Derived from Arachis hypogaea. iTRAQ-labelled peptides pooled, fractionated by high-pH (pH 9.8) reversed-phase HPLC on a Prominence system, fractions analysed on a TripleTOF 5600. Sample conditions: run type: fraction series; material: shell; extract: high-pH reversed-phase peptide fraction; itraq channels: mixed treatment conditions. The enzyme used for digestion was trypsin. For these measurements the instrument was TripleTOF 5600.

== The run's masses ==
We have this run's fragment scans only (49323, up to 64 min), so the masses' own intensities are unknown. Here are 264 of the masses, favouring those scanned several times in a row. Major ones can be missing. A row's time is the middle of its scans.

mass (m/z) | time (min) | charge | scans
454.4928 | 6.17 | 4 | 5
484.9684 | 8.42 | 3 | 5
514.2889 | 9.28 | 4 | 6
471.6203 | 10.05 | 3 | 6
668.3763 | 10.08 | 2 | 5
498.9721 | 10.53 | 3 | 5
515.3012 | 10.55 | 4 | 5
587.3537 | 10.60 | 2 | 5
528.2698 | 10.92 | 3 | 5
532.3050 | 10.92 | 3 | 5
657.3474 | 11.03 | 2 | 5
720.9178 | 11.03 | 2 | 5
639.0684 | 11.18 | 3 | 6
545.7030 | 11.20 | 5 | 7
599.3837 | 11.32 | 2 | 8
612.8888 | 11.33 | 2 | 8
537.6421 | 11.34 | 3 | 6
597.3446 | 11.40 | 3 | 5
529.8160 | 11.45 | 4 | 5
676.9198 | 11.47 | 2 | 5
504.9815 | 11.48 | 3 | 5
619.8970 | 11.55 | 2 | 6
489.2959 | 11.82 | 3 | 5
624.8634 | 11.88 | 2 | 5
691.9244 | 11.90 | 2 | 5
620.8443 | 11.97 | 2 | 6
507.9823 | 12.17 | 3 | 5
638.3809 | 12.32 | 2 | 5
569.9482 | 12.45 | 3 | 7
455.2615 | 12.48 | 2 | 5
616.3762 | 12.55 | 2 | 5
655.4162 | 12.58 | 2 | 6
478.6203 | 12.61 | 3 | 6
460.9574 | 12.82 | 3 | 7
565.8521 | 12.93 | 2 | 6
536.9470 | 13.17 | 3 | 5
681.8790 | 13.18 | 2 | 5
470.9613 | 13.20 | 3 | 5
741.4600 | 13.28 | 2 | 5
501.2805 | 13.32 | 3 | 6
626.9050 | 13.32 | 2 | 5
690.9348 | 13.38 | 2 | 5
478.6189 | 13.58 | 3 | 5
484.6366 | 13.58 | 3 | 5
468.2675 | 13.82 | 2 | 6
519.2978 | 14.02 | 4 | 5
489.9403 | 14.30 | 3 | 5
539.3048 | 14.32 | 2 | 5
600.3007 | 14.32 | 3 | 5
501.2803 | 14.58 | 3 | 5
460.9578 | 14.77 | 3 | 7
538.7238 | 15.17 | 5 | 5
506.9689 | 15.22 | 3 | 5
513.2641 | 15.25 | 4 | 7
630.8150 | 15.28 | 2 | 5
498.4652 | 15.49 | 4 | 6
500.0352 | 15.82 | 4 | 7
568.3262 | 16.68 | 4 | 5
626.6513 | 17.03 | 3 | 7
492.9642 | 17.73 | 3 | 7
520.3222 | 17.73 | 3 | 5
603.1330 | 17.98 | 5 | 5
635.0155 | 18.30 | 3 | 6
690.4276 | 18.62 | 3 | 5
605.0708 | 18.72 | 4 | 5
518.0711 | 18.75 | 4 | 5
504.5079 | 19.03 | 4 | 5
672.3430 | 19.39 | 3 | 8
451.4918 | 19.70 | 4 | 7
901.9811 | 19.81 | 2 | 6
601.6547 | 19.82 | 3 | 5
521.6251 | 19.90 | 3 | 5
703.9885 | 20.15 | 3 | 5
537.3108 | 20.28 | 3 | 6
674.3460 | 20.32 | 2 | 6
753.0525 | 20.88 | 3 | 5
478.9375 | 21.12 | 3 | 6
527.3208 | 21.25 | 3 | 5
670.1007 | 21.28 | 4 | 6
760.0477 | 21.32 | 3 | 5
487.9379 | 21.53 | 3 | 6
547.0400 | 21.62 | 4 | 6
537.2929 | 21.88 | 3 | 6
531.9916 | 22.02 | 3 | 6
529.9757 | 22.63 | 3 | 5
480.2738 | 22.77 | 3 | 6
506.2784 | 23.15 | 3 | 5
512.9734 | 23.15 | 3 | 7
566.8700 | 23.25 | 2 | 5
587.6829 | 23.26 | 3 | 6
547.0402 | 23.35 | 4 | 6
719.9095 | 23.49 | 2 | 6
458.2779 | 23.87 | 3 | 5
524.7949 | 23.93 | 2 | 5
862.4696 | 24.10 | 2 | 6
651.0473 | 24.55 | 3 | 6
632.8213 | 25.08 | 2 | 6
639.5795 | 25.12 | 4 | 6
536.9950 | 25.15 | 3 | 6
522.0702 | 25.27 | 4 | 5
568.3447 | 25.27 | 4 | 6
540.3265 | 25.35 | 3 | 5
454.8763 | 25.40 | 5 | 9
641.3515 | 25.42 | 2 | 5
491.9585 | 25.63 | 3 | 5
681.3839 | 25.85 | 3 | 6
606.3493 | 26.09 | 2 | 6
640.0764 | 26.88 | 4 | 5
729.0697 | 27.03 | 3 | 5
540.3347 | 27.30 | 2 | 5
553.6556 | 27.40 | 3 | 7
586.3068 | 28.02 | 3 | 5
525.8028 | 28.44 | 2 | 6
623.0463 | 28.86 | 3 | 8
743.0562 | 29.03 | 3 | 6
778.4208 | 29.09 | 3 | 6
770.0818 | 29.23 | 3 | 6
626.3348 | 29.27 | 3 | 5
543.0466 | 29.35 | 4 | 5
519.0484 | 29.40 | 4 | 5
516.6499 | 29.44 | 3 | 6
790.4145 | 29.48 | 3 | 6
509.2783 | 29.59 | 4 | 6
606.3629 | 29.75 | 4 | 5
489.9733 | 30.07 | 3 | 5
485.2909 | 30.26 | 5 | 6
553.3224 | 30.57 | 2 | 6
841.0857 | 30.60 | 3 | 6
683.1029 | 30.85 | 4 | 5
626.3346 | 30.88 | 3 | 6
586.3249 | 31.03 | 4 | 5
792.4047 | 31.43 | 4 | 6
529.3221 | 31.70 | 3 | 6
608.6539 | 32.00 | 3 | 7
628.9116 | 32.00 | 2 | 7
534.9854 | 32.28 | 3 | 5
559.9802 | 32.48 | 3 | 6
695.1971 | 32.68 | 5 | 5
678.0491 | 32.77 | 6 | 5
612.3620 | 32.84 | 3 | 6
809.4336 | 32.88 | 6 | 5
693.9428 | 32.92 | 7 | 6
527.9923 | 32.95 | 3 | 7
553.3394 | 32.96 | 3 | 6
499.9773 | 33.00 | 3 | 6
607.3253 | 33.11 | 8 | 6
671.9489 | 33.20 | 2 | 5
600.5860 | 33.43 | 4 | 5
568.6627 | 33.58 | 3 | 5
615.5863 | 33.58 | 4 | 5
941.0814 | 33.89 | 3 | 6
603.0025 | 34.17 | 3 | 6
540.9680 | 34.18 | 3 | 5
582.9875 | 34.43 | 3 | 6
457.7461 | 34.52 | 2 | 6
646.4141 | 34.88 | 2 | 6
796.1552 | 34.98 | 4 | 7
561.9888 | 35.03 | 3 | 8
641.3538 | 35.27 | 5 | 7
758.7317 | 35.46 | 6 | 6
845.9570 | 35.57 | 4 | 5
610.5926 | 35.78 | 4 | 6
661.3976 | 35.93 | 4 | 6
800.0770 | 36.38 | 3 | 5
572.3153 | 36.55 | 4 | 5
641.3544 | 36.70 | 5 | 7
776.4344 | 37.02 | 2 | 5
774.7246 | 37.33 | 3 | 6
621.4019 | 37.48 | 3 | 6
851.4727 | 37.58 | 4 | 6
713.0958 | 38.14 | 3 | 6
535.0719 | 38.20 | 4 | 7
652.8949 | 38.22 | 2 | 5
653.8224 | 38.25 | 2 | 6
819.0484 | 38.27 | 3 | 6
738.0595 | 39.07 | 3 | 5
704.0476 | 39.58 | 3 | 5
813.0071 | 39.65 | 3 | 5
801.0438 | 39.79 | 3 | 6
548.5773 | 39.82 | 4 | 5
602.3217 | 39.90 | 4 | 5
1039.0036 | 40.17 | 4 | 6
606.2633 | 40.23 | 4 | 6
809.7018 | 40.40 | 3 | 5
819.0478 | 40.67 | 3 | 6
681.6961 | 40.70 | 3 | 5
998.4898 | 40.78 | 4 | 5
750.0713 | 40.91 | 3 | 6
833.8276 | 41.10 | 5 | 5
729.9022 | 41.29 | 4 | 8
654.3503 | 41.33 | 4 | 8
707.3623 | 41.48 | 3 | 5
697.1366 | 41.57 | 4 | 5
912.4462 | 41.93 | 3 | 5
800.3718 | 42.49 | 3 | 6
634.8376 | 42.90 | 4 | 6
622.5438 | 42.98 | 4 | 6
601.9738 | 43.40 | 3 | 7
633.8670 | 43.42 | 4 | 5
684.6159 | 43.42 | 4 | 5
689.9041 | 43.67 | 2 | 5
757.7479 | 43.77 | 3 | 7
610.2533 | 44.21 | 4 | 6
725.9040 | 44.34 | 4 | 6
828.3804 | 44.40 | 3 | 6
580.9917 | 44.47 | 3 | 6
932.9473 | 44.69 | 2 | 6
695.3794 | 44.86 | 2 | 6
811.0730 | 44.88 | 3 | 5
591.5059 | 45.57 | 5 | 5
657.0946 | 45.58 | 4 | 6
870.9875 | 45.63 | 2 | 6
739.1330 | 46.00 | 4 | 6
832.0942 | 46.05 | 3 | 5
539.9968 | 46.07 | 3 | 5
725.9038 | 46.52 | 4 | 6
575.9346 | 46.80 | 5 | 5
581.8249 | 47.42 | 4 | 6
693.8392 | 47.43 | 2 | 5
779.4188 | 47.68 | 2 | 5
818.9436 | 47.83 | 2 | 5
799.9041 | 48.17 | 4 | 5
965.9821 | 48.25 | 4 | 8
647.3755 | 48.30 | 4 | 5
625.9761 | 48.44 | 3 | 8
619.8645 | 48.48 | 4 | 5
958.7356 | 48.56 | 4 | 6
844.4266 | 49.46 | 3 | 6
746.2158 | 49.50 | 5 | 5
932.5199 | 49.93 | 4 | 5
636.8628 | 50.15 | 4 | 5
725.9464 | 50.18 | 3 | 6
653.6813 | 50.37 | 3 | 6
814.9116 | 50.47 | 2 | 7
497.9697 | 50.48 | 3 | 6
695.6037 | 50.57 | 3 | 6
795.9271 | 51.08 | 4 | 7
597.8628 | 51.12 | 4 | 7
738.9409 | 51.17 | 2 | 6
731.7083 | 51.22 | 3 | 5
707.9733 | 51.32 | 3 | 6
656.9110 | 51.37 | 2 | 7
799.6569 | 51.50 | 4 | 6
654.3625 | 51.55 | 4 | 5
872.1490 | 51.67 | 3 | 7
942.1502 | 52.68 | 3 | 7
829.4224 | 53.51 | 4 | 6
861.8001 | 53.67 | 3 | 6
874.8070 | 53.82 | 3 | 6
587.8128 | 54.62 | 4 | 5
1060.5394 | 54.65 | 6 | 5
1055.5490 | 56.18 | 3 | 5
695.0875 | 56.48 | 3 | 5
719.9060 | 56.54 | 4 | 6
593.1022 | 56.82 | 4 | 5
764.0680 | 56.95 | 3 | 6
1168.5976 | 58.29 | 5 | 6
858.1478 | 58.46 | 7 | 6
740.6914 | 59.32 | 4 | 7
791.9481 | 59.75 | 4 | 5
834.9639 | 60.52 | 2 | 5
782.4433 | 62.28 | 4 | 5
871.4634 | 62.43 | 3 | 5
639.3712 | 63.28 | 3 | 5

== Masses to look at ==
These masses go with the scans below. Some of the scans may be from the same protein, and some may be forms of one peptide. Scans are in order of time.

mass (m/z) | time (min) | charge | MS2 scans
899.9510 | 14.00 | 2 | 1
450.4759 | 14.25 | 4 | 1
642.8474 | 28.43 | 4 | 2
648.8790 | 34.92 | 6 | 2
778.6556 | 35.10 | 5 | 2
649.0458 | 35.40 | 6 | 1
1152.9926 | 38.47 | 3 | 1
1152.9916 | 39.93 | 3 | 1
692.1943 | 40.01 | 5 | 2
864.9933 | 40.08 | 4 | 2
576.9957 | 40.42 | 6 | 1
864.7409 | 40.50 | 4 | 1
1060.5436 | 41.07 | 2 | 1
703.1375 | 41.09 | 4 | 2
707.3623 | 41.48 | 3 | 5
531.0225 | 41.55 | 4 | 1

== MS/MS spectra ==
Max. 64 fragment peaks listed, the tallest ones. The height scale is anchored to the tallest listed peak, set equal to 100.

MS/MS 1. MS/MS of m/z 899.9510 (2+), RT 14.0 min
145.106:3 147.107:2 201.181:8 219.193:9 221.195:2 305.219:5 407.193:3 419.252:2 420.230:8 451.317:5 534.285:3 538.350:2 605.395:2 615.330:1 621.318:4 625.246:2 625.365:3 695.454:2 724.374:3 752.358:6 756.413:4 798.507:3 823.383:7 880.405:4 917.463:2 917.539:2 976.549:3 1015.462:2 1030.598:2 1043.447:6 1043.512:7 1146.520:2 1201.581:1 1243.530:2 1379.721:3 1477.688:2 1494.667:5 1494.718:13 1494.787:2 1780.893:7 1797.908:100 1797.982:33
Best match: (+304.21)-DNSMAGYMSSK(+304.21)
Posterior probability: 90%
Peak identities:
451.317,y1
534.285,b2
538.350,y2
621.318,b3
752.358,b4
756.413,y4
823.383,b5
880.405,b6
1243.530,b9-H2O

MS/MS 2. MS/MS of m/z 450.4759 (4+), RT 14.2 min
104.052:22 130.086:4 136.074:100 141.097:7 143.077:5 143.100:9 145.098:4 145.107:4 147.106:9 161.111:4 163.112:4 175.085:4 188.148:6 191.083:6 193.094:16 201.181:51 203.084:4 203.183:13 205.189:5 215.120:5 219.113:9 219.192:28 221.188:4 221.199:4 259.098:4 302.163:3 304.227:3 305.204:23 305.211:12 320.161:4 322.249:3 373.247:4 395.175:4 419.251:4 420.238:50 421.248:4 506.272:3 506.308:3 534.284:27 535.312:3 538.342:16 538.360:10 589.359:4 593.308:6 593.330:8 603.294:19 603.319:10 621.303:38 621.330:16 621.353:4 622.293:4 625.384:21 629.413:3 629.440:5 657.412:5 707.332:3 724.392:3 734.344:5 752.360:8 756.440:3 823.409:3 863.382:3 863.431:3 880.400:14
The same neutral mass as scan 1, at another charge and at about the same time. Shared peaks include that scan's b2, b4, b6 and y2.
Best match: (+304.21)-DNSMAGYMSSK(+304.21)
Posterior probability: 99%
Peak identities:
104.052,M immonium
136.074,Y immonium
203.084,MA internal
305.211,intact tag
420.238,b1
534.284,b2
538.342,y2
593.330,a3
603.294,b3-H2O
621.303,b3
625.384,y3
734.344,b4-H2O
752.360,b4
863.382,b6-NH3
880.400,b6

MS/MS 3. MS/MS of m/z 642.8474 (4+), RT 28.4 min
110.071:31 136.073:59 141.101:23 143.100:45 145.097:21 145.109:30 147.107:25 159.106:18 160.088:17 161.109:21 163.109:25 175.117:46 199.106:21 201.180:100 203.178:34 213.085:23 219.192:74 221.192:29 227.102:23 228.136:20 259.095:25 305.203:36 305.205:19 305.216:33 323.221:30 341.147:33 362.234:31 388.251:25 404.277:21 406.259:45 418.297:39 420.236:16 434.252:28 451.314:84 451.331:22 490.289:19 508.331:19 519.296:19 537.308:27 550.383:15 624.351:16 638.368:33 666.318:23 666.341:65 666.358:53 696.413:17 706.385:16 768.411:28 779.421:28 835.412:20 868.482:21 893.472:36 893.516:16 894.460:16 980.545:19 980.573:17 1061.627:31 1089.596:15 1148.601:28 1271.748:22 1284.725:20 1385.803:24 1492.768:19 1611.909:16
Best match: (+304.21)-TMEINPENPIM(+15.99)EELRK(+304.21)
Posterior probability: 90%
Peak identities:
406.259,b1
451.314,y1
519.296,b2-H2O
537.308,b2
666.341,b3
779.421,b4
893.472,b5
1061.627,y6-CH4SO
1385.803,y9-CH4SO

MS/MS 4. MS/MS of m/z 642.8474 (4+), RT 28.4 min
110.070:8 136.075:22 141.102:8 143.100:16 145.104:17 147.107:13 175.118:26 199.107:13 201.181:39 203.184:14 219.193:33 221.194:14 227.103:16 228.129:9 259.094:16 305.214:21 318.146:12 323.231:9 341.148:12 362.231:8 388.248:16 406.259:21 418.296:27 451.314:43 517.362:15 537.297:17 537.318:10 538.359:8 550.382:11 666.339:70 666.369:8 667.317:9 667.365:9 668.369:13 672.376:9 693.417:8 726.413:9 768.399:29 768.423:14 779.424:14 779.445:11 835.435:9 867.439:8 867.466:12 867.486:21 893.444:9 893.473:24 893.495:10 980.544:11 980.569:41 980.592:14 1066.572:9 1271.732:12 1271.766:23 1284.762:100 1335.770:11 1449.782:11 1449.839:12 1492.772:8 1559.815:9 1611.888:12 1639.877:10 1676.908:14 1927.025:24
The same precursor as scan 3 and at about the same time. The peaks in common include scan 3's b1, b2, b3, b4, b5 and y1.
Best match: (+304.21)-TMEINPENPIM(+15.99)EELRK(+304.21)
Posterior probability: 99%
Peak identities:
406.259,b1
451.314,y1
537.297,b2
666.339,b3
668.369,y8++
779.424,b4
893.473,b5
1335.770,y8
1449.782,y9
1611.888,y11-CH4SO

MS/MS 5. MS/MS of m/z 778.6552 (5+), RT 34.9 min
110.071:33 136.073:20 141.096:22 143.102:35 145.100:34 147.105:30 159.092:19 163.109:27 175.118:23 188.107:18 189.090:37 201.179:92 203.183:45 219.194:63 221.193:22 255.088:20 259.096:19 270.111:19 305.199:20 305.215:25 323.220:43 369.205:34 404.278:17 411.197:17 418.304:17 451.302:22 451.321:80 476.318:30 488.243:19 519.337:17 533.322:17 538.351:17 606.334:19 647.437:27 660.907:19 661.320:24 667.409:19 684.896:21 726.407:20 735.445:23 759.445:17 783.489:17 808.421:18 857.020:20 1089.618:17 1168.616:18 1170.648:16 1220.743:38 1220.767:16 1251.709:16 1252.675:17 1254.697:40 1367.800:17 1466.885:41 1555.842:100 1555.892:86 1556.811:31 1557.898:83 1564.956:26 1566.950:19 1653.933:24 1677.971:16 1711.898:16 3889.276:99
Best match: (+304.21)-TLK(+304.21)PGDVFVFPQGQLHFQVNSGK(+304.21)K(+304.21) isolated at M+1
Posterior probability: 30%
Also possible: (+304.21)-TLK(+304.21)PGDVFVFPQGQLHFQVN(+0.98)SGK(+304.21)K(+304.21) (25%); (+304.21)-TLK(+304.21)PGDVFVFPQGQLHFQ(+0.98)VNSGK(+304.21)K(+304.21) (10%); (+304.21)-TLK(+304.21)PGDVFVFPQGQ(+0.98)LHFQVNSGK(+304.21)K(+304.21) (5%)
Peak identities, taking the likeliest candidate:
110.071,H immonium
305.215,intact tag
451.321,y1
476.318,b3++
519.337,b2
783.489,b9++
857.020,b10++
1220.743,b6
1251.709,b17-H2O++
1466.885,b8

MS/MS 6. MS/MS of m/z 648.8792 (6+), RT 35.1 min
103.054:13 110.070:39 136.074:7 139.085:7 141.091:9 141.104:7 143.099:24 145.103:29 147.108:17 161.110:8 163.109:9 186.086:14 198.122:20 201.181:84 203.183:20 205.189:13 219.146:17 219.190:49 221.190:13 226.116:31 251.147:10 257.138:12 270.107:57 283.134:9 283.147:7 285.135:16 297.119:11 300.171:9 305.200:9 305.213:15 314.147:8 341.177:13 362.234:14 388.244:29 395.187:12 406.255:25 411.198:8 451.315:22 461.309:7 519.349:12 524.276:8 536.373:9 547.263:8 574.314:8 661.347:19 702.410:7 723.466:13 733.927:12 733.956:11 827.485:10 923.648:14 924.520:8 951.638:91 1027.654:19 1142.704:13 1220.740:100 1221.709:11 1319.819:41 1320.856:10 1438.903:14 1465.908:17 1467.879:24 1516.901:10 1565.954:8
Best match: (+304.21)-TLK(+304.21)PGDVFVFPQGQLHFQVNSGK(+304.21)K(+304.21)
Posterior probability: 90%
Peak identities:
110.070,H immonium
270.107,PGD internal
305.213,intact tag
314.147,QGQ internal
406.255,b1
411.198,PQGQ internal
451.315,y1
519.349,b2
524.276,PQGQL internal
702.410,K(+304.21)PGD internal
733.956,b8++
923.648,a3
951.638,b3
1027.654,y4
1220.740,b6
1319.819,b7
1565.954,b9

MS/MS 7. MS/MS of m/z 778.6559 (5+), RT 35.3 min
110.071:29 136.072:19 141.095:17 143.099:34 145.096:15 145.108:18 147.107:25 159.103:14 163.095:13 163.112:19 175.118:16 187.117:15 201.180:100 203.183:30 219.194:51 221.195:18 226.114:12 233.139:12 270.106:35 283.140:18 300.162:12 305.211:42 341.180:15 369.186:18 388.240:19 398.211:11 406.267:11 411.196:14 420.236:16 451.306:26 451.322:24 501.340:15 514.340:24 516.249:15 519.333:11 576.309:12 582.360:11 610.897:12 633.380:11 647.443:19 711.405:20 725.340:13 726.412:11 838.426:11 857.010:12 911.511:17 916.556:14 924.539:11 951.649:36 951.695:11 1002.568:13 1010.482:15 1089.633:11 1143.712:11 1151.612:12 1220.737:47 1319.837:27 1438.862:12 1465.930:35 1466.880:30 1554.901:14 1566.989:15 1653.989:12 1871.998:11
Best match: (+304.21)-TLK(+304.21)PGDVFVFPQGQLHFQVNSGK(+304.21)K(+304.21) isolated at M+1
Posterior probability: 45%
Also possible: (+304.21)-TLK(+304.21)PGDVFVFPQGQLHFQVN(+0.98)SGK(+304.21)K(+304.21) (30%); (+304.21)-TLK(+304.21)PGDVFVFPQGQ(+0.98)LHFQVNSGK(+304.21)K(+304.21) (5%)
Peak identities, taking the likeliest candidate:
110.071,H immonium
283.140,PQG internal
406.267,b1
451.322,y1
501.340,b2-H2O
514.340,y4++
516.249,PGDVF internal
857.010,b10++
951.649,b3
1002.568,b22+++
1220.737,b6
1319.837,b7
1466.880,b8

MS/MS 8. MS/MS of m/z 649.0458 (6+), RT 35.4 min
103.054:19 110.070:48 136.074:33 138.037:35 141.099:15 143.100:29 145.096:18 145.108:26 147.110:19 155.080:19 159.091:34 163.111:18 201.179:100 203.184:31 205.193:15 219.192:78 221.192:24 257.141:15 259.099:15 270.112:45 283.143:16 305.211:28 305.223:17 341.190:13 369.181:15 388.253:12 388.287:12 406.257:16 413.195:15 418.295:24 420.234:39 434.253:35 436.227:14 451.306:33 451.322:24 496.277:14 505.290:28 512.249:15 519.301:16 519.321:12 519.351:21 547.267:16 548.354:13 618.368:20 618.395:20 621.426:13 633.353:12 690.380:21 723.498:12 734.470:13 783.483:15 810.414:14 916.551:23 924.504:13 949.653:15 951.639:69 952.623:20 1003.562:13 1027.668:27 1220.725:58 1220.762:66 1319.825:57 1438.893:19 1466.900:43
Best match: (+304.21)-TLK(+304.21)PGDVFVFPQGQLHFQVN(+0.98)SGK(+304.21)K(+304.21)
Posterior probability: 35%
Also possible: (+304.21)-TLK(+304.21)PGDVFVFPQGQLHFQVNSGK(+304.21)K(+304.21) isolated at M+1 (30%); (+304.21)-TLK(+304.21)PGDVFVFPQGQ(+0.98)LHFQVNSGK(+304.21)K(+304.21) (5%); (+304.21)-TLK(+304.21)PGDVFVFPQ(+0.98)GQLHFQVNSGK(+304.21)K(+304.21) (5%)
Peak identities, taking the likeliest candidate:
110.070,H immonium
270.112,PGD internal
283.143,PQG internal
369.181,PGDV internal
406.257,b1
413.195,HFQ internal
451.322,y1
519.351,b2
783.483,b9++
951.639,b3
1027.668,y4
1220.762,b6
1319.825,b7
1438.893,a8
1466.900,b8

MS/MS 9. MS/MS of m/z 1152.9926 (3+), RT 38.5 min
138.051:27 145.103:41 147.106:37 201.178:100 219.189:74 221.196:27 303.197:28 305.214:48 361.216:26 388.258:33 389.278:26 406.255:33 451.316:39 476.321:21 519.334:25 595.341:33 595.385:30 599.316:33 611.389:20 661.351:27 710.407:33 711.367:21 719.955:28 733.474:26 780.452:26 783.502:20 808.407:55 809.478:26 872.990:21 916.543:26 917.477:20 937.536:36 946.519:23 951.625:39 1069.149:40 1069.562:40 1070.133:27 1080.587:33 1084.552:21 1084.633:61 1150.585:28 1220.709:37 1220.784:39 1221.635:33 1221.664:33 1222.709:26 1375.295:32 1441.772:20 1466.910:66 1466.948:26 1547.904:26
Best match: (+304.21)-TLK(+304.21)PGDVFVFPQGQLHFQVN(+0.98)SGK(+304.21)
Posterior probability: 98%
Peak identities:
305.214,intact tag
406.255,b1
451.316,y1
476.321,b3++
519.334,b2
595.385,y3
661.351,PQGQLH internal
710.407,y4
783.502,b9++
809.478,y5
872.990,y13++
937.536,y6
946.519,y14++
1069.562,y16++
1221.664,y8
1466.910,b8

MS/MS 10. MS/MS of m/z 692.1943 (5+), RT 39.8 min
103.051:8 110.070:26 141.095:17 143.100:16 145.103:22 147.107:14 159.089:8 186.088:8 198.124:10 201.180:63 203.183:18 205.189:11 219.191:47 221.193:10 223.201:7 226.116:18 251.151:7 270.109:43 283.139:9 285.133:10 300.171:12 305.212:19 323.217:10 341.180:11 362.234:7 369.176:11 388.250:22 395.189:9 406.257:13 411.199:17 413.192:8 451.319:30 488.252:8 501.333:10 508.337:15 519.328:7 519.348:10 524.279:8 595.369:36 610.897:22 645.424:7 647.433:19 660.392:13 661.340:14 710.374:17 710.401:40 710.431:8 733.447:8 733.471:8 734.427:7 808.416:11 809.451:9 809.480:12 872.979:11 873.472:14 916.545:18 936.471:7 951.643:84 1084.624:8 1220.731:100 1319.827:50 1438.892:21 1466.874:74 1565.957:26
Same neutral mass as scan 9, at another charge. The peaks in common include that scan's b1, y1, y4, y5 and y13++.
Best match: (+304.21)-TLK(+304.21)PGDVFVFPQGQLHFQVN(+0.98)SGK(+304.21)
Posterior probability: 99%
Peak identities:
110.070,H immonium
186.088,QG internal
251.151,LH internal
270.109,PGD internal
283.139,PQG internal
285.133,HF internal
305.212,intact tag
369.176,PGDV internal
406.257,b1
411.199,PQGQ internal
413.192,HFQ internal
451.319,y1
501.333,b2-H2O
508.337,y2
519.348,b2
595.369,y3
661.340,PQGQLH internal
710.401,y4
809.480,y5
872.979,y13++
873.472,y13++ isotope
951.643,b3
1220.731,b6
1319.827,b7
1438.892,a8
1466.874,b8
1565.957,b9

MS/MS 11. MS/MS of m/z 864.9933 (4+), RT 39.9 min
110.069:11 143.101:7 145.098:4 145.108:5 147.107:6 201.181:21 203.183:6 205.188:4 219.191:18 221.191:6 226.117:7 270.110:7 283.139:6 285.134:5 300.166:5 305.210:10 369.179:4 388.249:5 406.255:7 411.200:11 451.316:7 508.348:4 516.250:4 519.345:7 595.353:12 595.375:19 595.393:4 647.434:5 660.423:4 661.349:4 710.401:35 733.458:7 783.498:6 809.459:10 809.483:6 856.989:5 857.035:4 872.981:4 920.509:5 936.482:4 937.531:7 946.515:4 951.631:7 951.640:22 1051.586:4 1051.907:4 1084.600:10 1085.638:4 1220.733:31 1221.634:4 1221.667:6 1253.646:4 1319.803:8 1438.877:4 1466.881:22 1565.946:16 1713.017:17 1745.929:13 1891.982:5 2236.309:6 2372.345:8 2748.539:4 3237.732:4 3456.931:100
Same neutral mass as scan 10, at another charge and at about the same time. The peaks in common include scan 10's b7, b8, b9, y1, y2, y3, y4 and y13++.
Best match: (+304.21)-TLK(+304.21)PGDVFVFPQGQLHFQVN(+0.98)SGK(+304.21)
Posterior probability: 99%
Peak identities:
110.069,H immonium
226.117,PQ internal
270.110,PGD internal
283.139,PQG internal
285.134,HF internal
369.179,PGDV internal
406.255,b1
411.200,PQGQ internal
451.316,y1
508.348,y2
519.345,b2
595.375,y3
660.423,b7++
710.401,y4
809.459,y5
872.981,y13++
920.509,y6-NH3
937.531,y6
946.515,y14++
951.640,b3
1084.600,y7
1220.733,b6
1221.667,y8
1253.646,y20++
1319.803,b7
1466.881,b8
1565.946,b9
1713.017,b10
1891.982,y14
2236.309,b15
3456.931,precursor

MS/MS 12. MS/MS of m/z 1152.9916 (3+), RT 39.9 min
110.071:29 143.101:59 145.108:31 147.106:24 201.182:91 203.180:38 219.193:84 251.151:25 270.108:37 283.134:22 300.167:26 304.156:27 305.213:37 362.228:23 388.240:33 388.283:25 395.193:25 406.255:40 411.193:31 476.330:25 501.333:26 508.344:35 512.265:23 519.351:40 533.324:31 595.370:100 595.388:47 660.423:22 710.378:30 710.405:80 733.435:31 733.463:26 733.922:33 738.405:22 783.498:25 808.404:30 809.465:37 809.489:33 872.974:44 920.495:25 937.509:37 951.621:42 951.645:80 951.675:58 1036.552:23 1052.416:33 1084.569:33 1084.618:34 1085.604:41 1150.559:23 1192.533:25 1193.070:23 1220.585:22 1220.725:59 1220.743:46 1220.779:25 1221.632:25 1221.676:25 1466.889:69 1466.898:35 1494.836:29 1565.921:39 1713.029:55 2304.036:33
Same precursor as scan 9. The peaks in common include scan 9's b1, b3++, b8, y4, y5 and y13++.
Best match: (+304.21)-TLK(+304.21)PGDVFVFPQGQLHFQVN(+0.98)SGK(+304.21)
Posterior probability: 99%
Peak identities:
110.071,H immonium
270.108,PGD internal
305.213,intact tag
406.255,b1
476.330,b3++
501.333,b2-H2O
508.344,y2
512.265,HFQV internal
519.351,b2
595.370,y3
660.423,b7++
710.405,y4
809.465,y5
872.974,y13++
920.495,y6-NH3
937.509,y6
951.645,b3
1220.743,b6
1221.632,y8
1466.889,b8
1494.836,b22-H2O++
1565.921,b9
1713.029,b10

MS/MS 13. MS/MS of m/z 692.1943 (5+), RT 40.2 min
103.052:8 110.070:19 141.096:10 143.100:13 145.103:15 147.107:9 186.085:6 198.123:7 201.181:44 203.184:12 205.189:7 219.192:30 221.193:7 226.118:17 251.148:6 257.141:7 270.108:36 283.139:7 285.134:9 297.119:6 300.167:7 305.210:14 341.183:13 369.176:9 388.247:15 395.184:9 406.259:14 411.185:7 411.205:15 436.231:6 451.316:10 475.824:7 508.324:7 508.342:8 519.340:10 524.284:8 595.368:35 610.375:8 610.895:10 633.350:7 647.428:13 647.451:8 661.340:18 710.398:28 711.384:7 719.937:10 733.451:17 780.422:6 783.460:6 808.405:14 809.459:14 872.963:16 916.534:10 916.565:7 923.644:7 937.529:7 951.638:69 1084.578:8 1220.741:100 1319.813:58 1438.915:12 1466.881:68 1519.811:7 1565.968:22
The same precursor as scan 10 and at about the same time. The peaks in common include scan 10's b7, b8, b9, y1, y2, y3, y4 and y13++.
Best match: (+304.21)-TLK(+304.21)PGDVFVFPQGQLHFQVN(+0.98)SGK(+304.21)
Posterior probability: 99%
Peak identities:
110.070,H immonium
186.085,QG internal
198.123,PQ-CO internal
226.118,PQ internal
251.148,LH internal
257.141,HF-CO internal
270.108,PGD internal
283.139,PQG internal
285.134,HF internal
305.210,intact tag
369.176,PGDV internal
406.259,b1
436.231,GQLH internal
451.316,y1
508.342,y2
519.340,b2
524.284,PQGQL internal
595.368,y3
661.340,PQGQLH internal
710.398,y4
809.459,y5
872.963,y13++
916.534,b19+++
923.644,a3
937.529,y6
951.638,b3
1084.578,y7
1220.741,b6
1319.813,b7
1466.881,b8
1519.811,y11
1565.968,b9

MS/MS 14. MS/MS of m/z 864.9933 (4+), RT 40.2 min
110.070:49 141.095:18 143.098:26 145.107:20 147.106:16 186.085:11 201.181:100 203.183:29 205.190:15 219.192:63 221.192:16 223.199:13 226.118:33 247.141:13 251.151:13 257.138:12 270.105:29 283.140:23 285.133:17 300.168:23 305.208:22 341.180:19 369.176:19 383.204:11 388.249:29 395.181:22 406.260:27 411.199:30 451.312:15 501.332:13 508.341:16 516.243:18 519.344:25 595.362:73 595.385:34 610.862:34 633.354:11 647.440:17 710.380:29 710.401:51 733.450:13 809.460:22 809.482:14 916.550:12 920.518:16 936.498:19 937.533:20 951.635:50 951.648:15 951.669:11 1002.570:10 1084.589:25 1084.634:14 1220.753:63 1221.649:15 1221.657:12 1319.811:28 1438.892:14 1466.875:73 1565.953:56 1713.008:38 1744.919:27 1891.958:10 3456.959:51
Same precursor as scan 11 and at about the same time. The peaks in common include scan 11's y1, y2, y3, y4, y5, y6, y7 and y8.
Best match: (+304.21)-TLK(+304.21)PGDVFVFPQGQLHFQVN(+0.98)SGK(+304.21)
Posterior probability: 99%
Peak identities:
110.070,H immonium
283.140,PQG internal
369.176,PGDV internal
406.260,b1
411.199,PQGQ internal
451.312,y1
501.332,b2-H2O
508.341,y2
516.243,PGDVF internal
519.344,b2
595.362,y3
710.401,y4
809.460,y5
937.533,y6
951.648,b3
1084.589,y7
1220.753,b6
1221.657,y8
1319.811,b7
1438.892,a8
1466.875,b8
1565.953,b9
1713.008,b10
1744.919,y13
3456.959,precursor

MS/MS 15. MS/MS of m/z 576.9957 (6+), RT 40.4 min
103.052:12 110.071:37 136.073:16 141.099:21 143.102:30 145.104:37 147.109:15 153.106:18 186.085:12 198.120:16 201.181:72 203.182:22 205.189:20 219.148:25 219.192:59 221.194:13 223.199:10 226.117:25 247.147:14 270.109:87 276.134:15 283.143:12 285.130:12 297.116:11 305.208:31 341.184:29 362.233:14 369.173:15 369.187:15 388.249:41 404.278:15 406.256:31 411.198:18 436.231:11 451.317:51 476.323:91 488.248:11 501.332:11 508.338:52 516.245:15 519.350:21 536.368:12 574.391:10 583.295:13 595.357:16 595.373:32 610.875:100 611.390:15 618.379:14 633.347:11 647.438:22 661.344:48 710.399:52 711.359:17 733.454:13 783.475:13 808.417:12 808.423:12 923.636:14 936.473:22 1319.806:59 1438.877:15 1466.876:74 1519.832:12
Same neutral mass as scan 10, in a different charge state. Recurring here: that scan's b1, b2, b7, b8, y1, y2, y3 and y4.
Best match: (+304.21)-TLK(+304.21)PGDVFVFPQGQLHFQVN(+0.98)SGK(+304.21)
Posterior probability: 95%
Peak identities:
110.071,H immonium
270.109,PGD internal
369.173,PGDV internal
406.256,b1
411.198,PQGQ internal
436.231,GQLH internal
451.317,y1
476.323,b3++
501.332,b2-H2O
508.338,y2
516.245,PGDVF internal
519.350,b2
595.373,y3
610.875,b6++
661.344,PQGQLH internal
710.399,y4
783.475,b9++
923.636,a3
1319.806,b7
1438.877,a8
1466.876,b8
1519.832,y11

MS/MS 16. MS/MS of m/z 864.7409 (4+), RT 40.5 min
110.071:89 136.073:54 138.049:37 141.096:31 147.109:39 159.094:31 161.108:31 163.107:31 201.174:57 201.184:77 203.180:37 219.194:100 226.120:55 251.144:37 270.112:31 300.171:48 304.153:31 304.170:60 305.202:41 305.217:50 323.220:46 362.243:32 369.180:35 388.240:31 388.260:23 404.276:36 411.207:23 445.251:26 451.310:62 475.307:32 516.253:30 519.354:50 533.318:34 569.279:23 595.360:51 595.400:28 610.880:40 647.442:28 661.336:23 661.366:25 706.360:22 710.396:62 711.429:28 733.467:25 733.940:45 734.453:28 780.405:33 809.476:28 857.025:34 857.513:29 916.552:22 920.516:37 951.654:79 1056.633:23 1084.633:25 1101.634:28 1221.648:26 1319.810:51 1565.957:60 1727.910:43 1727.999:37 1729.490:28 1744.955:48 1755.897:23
Relative to scan 15, the neutral mass is about 1.00 Da lighter. Recurring here: that scan's b2, b6++, b7, y1 and y3.
Best match: (+304.21)-TLK(+304.21)PGDVFVFPQGQLHFQVNSGK(+304.21)
Posterior probability: 90%
Peak identities:
110.071,H immonium
369.180,PGDV internal
445.251,y9+++
451.310,y1
519.354,b2
595.360,y3
610.880,b6++
733.940,b8++
857.025,b10++
951.654,b3
1319.810,b7
1565.957,b9

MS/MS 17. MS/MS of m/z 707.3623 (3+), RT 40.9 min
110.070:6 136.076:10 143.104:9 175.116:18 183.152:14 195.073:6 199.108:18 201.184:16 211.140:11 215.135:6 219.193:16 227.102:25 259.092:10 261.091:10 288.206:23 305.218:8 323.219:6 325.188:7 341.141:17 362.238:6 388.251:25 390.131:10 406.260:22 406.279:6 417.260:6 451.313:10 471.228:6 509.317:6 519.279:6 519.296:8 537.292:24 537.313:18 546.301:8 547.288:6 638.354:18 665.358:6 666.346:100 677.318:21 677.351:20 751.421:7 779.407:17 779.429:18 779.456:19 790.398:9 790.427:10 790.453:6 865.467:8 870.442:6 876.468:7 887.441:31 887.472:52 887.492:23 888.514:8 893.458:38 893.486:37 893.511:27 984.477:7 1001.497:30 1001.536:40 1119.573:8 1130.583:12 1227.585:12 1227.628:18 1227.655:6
Compared with scan 3, this peptide measures about 448.30 Da lighter. The peaks in common include that scan's b1, b3, b4 and b5.
Best match: (+304.21)-TMEINPENPIMEELR
Posterior probability: 99%
Peak identities:
175.116,y1
199.108,PE-CO internal
227.102,PE internal
259.092,EE internal
261.091,ME internal
288.206,y2
325.188,INP internal
390.131,MEE internal
406.260,b1
471.228,PIME internal
519.296,b2-H2O
537.292,b2
638.354,a3
666.346,b3
677.318,y5
779.429,b4
790.427,y6
870.442,y7-NH3
887.472,y7
893.458,b5
984.477,y8-NH3
1001.497,y8
1119.573,b7
1227.585,y10

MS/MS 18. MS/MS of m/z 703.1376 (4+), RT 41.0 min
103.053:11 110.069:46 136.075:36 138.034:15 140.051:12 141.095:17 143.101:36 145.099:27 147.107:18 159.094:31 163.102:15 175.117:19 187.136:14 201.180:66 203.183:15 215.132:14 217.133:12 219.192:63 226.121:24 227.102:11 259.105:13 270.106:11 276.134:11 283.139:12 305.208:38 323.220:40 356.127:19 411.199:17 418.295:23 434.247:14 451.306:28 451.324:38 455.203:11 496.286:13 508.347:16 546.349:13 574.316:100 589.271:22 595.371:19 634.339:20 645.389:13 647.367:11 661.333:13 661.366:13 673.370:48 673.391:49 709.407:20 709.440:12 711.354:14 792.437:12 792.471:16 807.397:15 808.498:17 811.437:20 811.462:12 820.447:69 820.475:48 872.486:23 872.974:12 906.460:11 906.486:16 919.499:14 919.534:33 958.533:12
Relative to scan 16, this peptide measures about 646.41 Da lighter. The peaks in common include that scan's y3. Moved by the same mass: scan 16's b7 to 673.391 (b4 here), b9 to 919.534 (b6 here).
Best match: (+304.21)-PGDVFVFPQGQLHFQVNSGK(+304.21)
Posterior probability: 99%
Peak identities:
110.069,H immonium
259.105,NSG internal
451.324,y1
508.347,y2
574.316,b3
595.371,y3
673.391,b4
709.407,y4
792.471,a5
808.498,y5
820.447,b5
872.486,y13++
919.499,y6-NH3
919.534,b6

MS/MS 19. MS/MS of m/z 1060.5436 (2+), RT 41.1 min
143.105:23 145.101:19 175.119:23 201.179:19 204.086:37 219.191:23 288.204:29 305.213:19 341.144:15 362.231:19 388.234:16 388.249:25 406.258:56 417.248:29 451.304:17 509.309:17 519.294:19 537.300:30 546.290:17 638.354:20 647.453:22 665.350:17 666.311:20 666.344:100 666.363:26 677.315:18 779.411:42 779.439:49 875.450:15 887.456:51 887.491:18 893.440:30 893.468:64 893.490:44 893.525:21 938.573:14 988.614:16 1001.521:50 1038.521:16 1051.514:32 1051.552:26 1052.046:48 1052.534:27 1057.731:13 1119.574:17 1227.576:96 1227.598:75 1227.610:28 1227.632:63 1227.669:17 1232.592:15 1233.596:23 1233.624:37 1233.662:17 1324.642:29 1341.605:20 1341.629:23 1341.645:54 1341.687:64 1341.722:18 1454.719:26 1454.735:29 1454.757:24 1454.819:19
Same neutral mass as scan 17, in a different charge state and at about the same time. Recurring here: scan 17's b3, b4, b5, b7, y1, y2, y7 and y10.
Best match: (+304.21)-TMEINPENPIMEELR
Posterior probability: 99%
Peak identities:
175.119,y1
288.204,y2
305.213,intact tag
341.144,NPE internal
406.258,b1
417.248,y3
509.309,a2
519.294,b2-H2O
537.300,b2
546.290,y4
638.354,a3
666.344,b3
779.439,b4
875.450,b5-H2O
887.456,y7
893.468,b5
1001.521,y8
1051.514,precursor-H2O++
1119.574,b7
1227.598,y10
1233.596,b8
1324.642,y11-NH3
1341.645,y11
1454.735,y12

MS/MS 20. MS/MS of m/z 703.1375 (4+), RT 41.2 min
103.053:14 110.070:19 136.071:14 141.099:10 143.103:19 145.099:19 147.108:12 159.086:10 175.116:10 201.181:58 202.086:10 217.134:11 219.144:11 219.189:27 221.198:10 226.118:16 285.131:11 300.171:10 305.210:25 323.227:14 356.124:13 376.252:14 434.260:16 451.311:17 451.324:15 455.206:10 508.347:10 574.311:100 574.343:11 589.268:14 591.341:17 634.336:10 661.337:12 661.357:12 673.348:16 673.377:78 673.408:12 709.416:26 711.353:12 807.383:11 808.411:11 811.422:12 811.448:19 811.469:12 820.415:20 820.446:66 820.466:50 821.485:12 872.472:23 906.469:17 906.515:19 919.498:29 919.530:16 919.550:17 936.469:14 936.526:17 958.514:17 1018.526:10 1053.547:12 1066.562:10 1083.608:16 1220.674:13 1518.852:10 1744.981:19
Same precursor as scan 18 and at about the same time. The peaks in common include that scan's b3, b4, b5, b6, y1, y2, y4 and y13++.
Best match: (+304.21)-PGDVFVFPQGQLHFQVNSGK(+304.21)
Posterior probability: 99%
Peak identities:
110.070,H immonium
451.324,y1
508.347,y2
574.311,b3
673.377,b4
709.416,y4
820.446,b5
872.472,y13++
919.530,b6
936.526,y6
1083.608,y7
1220.674,y8
1518.852,y11

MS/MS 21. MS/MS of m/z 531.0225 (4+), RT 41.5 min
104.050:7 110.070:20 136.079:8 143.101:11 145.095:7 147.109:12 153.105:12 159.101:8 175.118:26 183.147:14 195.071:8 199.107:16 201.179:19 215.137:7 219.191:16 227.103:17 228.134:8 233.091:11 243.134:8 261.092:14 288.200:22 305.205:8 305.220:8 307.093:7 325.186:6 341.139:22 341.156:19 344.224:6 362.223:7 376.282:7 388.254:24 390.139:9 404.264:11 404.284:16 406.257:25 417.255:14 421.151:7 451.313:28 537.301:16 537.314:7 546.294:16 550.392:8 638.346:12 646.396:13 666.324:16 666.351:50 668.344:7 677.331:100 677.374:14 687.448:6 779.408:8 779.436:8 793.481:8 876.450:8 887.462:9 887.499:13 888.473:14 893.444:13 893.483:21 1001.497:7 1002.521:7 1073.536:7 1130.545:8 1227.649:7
Best match: (+304.21)-TMEINPENPIMEELR isolated at M+1
Posterior probability: 90%
Peak identities:
175.118,y1
288.200,y2
325.186,INP internal
406.257,b1
537.301,b2
546.294,y4
638.346,a3
666.351,b3
677.331,y5
779.436,b4
876.450,b5-NH3
887.462,y7
888.473,y7 isotope
893.483,b5
1001.497,y8
1130.545,y9

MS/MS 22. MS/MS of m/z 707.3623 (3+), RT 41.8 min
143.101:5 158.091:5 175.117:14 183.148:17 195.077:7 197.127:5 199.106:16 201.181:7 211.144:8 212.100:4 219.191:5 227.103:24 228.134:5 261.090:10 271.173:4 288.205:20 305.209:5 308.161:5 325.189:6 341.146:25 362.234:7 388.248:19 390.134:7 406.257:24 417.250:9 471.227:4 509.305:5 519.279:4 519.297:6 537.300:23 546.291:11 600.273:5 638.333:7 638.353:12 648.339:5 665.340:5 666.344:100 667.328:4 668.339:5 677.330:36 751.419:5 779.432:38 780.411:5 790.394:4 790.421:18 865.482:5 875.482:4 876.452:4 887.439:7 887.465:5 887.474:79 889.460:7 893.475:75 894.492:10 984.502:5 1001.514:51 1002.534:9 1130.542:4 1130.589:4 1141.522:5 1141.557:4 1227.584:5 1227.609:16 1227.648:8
Same precursor as scan 17. Recurring here: that scan's b5, y1, y2, y5, y6, y7, y8 and y10.
Best match: (+304.21)-TMEINPENPIMEELR
Posterior probability: 99%
Peak identities:
158.091,y1-NH3
175.117,y1
183.148,PI-CO internal
199.106,PE-CO internal
211.144,PI internal
227.103,PE internal
228.134,IN internal
261.090,ME internal
271.173,y2-NH3
288.205,y2
325.189,INP internal
341.146,NPE internal
390.134,MEE internal
406.257,b1
417.250,y3
471.227,PIME internal
509.305,a2
519.297,b2-H2O
537.300,b2
546.291,y4
600.273,PIMEE internal
638.353,a3
648.339,b3-H2O
666.344,b3
677.330,y5
779.432,b4
790.421,y6
865.482,a5
876.452,b5-NH3
887.465,y7
893.475,b5
1001.514,y8
1130.542,y9
1227.609,y10

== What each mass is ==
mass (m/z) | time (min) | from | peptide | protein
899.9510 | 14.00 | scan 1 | (+304.21)-DNSMAGYMSSK(+304.21) | Histidine kinase/HSP90-like ATPase domain-containing protein (A0A445AND8)
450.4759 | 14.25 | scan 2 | (+304.21)-DNSMAGYMSSK(+304.21) | Histidine kinase/HSP90-like ATPase domain-containing protein (A0A445AND8)
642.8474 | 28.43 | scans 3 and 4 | (+304.21)-TMEINPENPIM(+15.99)EELRK(+304.21) | Histidine kinase/HSP90-like ATPase domain-containing protein (A0A445AND8)
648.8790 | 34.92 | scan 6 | (+304.21)-TLK(+304.21)PGDVFVFPQGQLHFQVNSGK(+304.21)K(+304.21) | OxOxs
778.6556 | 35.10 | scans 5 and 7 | (+304.21)-TLK(+304.21)PGDVFVFPQGQLHFQVNSGK(+304.21)K(+304.21) isolated at M+1 (only a guess) | OxOxs, if the peptide is right
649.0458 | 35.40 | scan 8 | (+304.21)-TLK(+304.21)PGDVFVFPQGQLHFQVN(+0.98)SGK(+304.21)K(+304.21) (only a guess) | OxOxs, if the peptide is right
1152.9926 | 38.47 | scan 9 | (+304.21)-TLK(+304.21)PGDVFVFPQGQLHFQVN(+0.98)SGK(+304.21) | OxOxs
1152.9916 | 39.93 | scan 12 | (+304.21)-TLK(+304.21)PGDVFVFPQGQLHFQVN(+0.98)SGK(+304.21) | OxOxs
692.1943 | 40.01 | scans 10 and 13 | (+304.21)-TLK(+304.21)PGDVFVFPQGQLHFQVN(+0.98)SGK(+304.21) | OxOxs
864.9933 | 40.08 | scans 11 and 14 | (+304.21)-TLK(+304.21)PGDVFVFPQGQLHFQVN(+0.98)SGK(+304.21) | OxOxs
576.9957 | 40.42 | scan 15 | (+304.21)-TLK(+304.21)PGDVFVFPQGQLHFQVN(+0.98)SGK(+304.21) | OxOxs
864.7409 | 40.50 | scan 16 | (+304.21)-TLK(+304.21)PGDVFVFPQGQLHFQVNSGK(+304.21) | OxOxs
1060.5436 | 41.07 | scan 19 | (+304.21)-TMEINPENPIMEELR | Histidine kinase/HSP90-like ATPase domain-containing protein (A0A445AND8)
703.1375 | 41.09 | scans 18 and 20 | (+304.21)-PGDVFVFPQGQLHFQVNSGK(+304.21) | OxOxs
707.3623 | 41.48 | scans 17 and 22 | (+304.21)-TMEINPENPIMEELR | Histidine kinase/HSP90-like ATPase domain-containing protein (A0A445AND8)
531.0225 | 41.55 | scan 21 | (+304.21)-TMEINPENPIMEELR isolated at M+1 | Histidine kinase/HSP90-like ATPase domain-containing protein (A0A445AND8)

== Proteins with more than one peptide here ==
- Scans 1, 2, 3, 4, 17, 19, 21 and 22: 3 peptides of Histidine kinase/HSP90-like ATPase domain-containing protein (Ahy_B01g052015, A0A445AND8). These scans cover residues 592-602 and 604-619 of its 699 residues.
- Scans 6, 9, 10, 11, 12, 13, 14, 15, 16, 18 and 20: 3 peptides of Germin-like protein (OxOxs, A7LIS5). These scans cover residues 136-159 of its 220 residues. Scans 5, 7 and 8 may belong here too.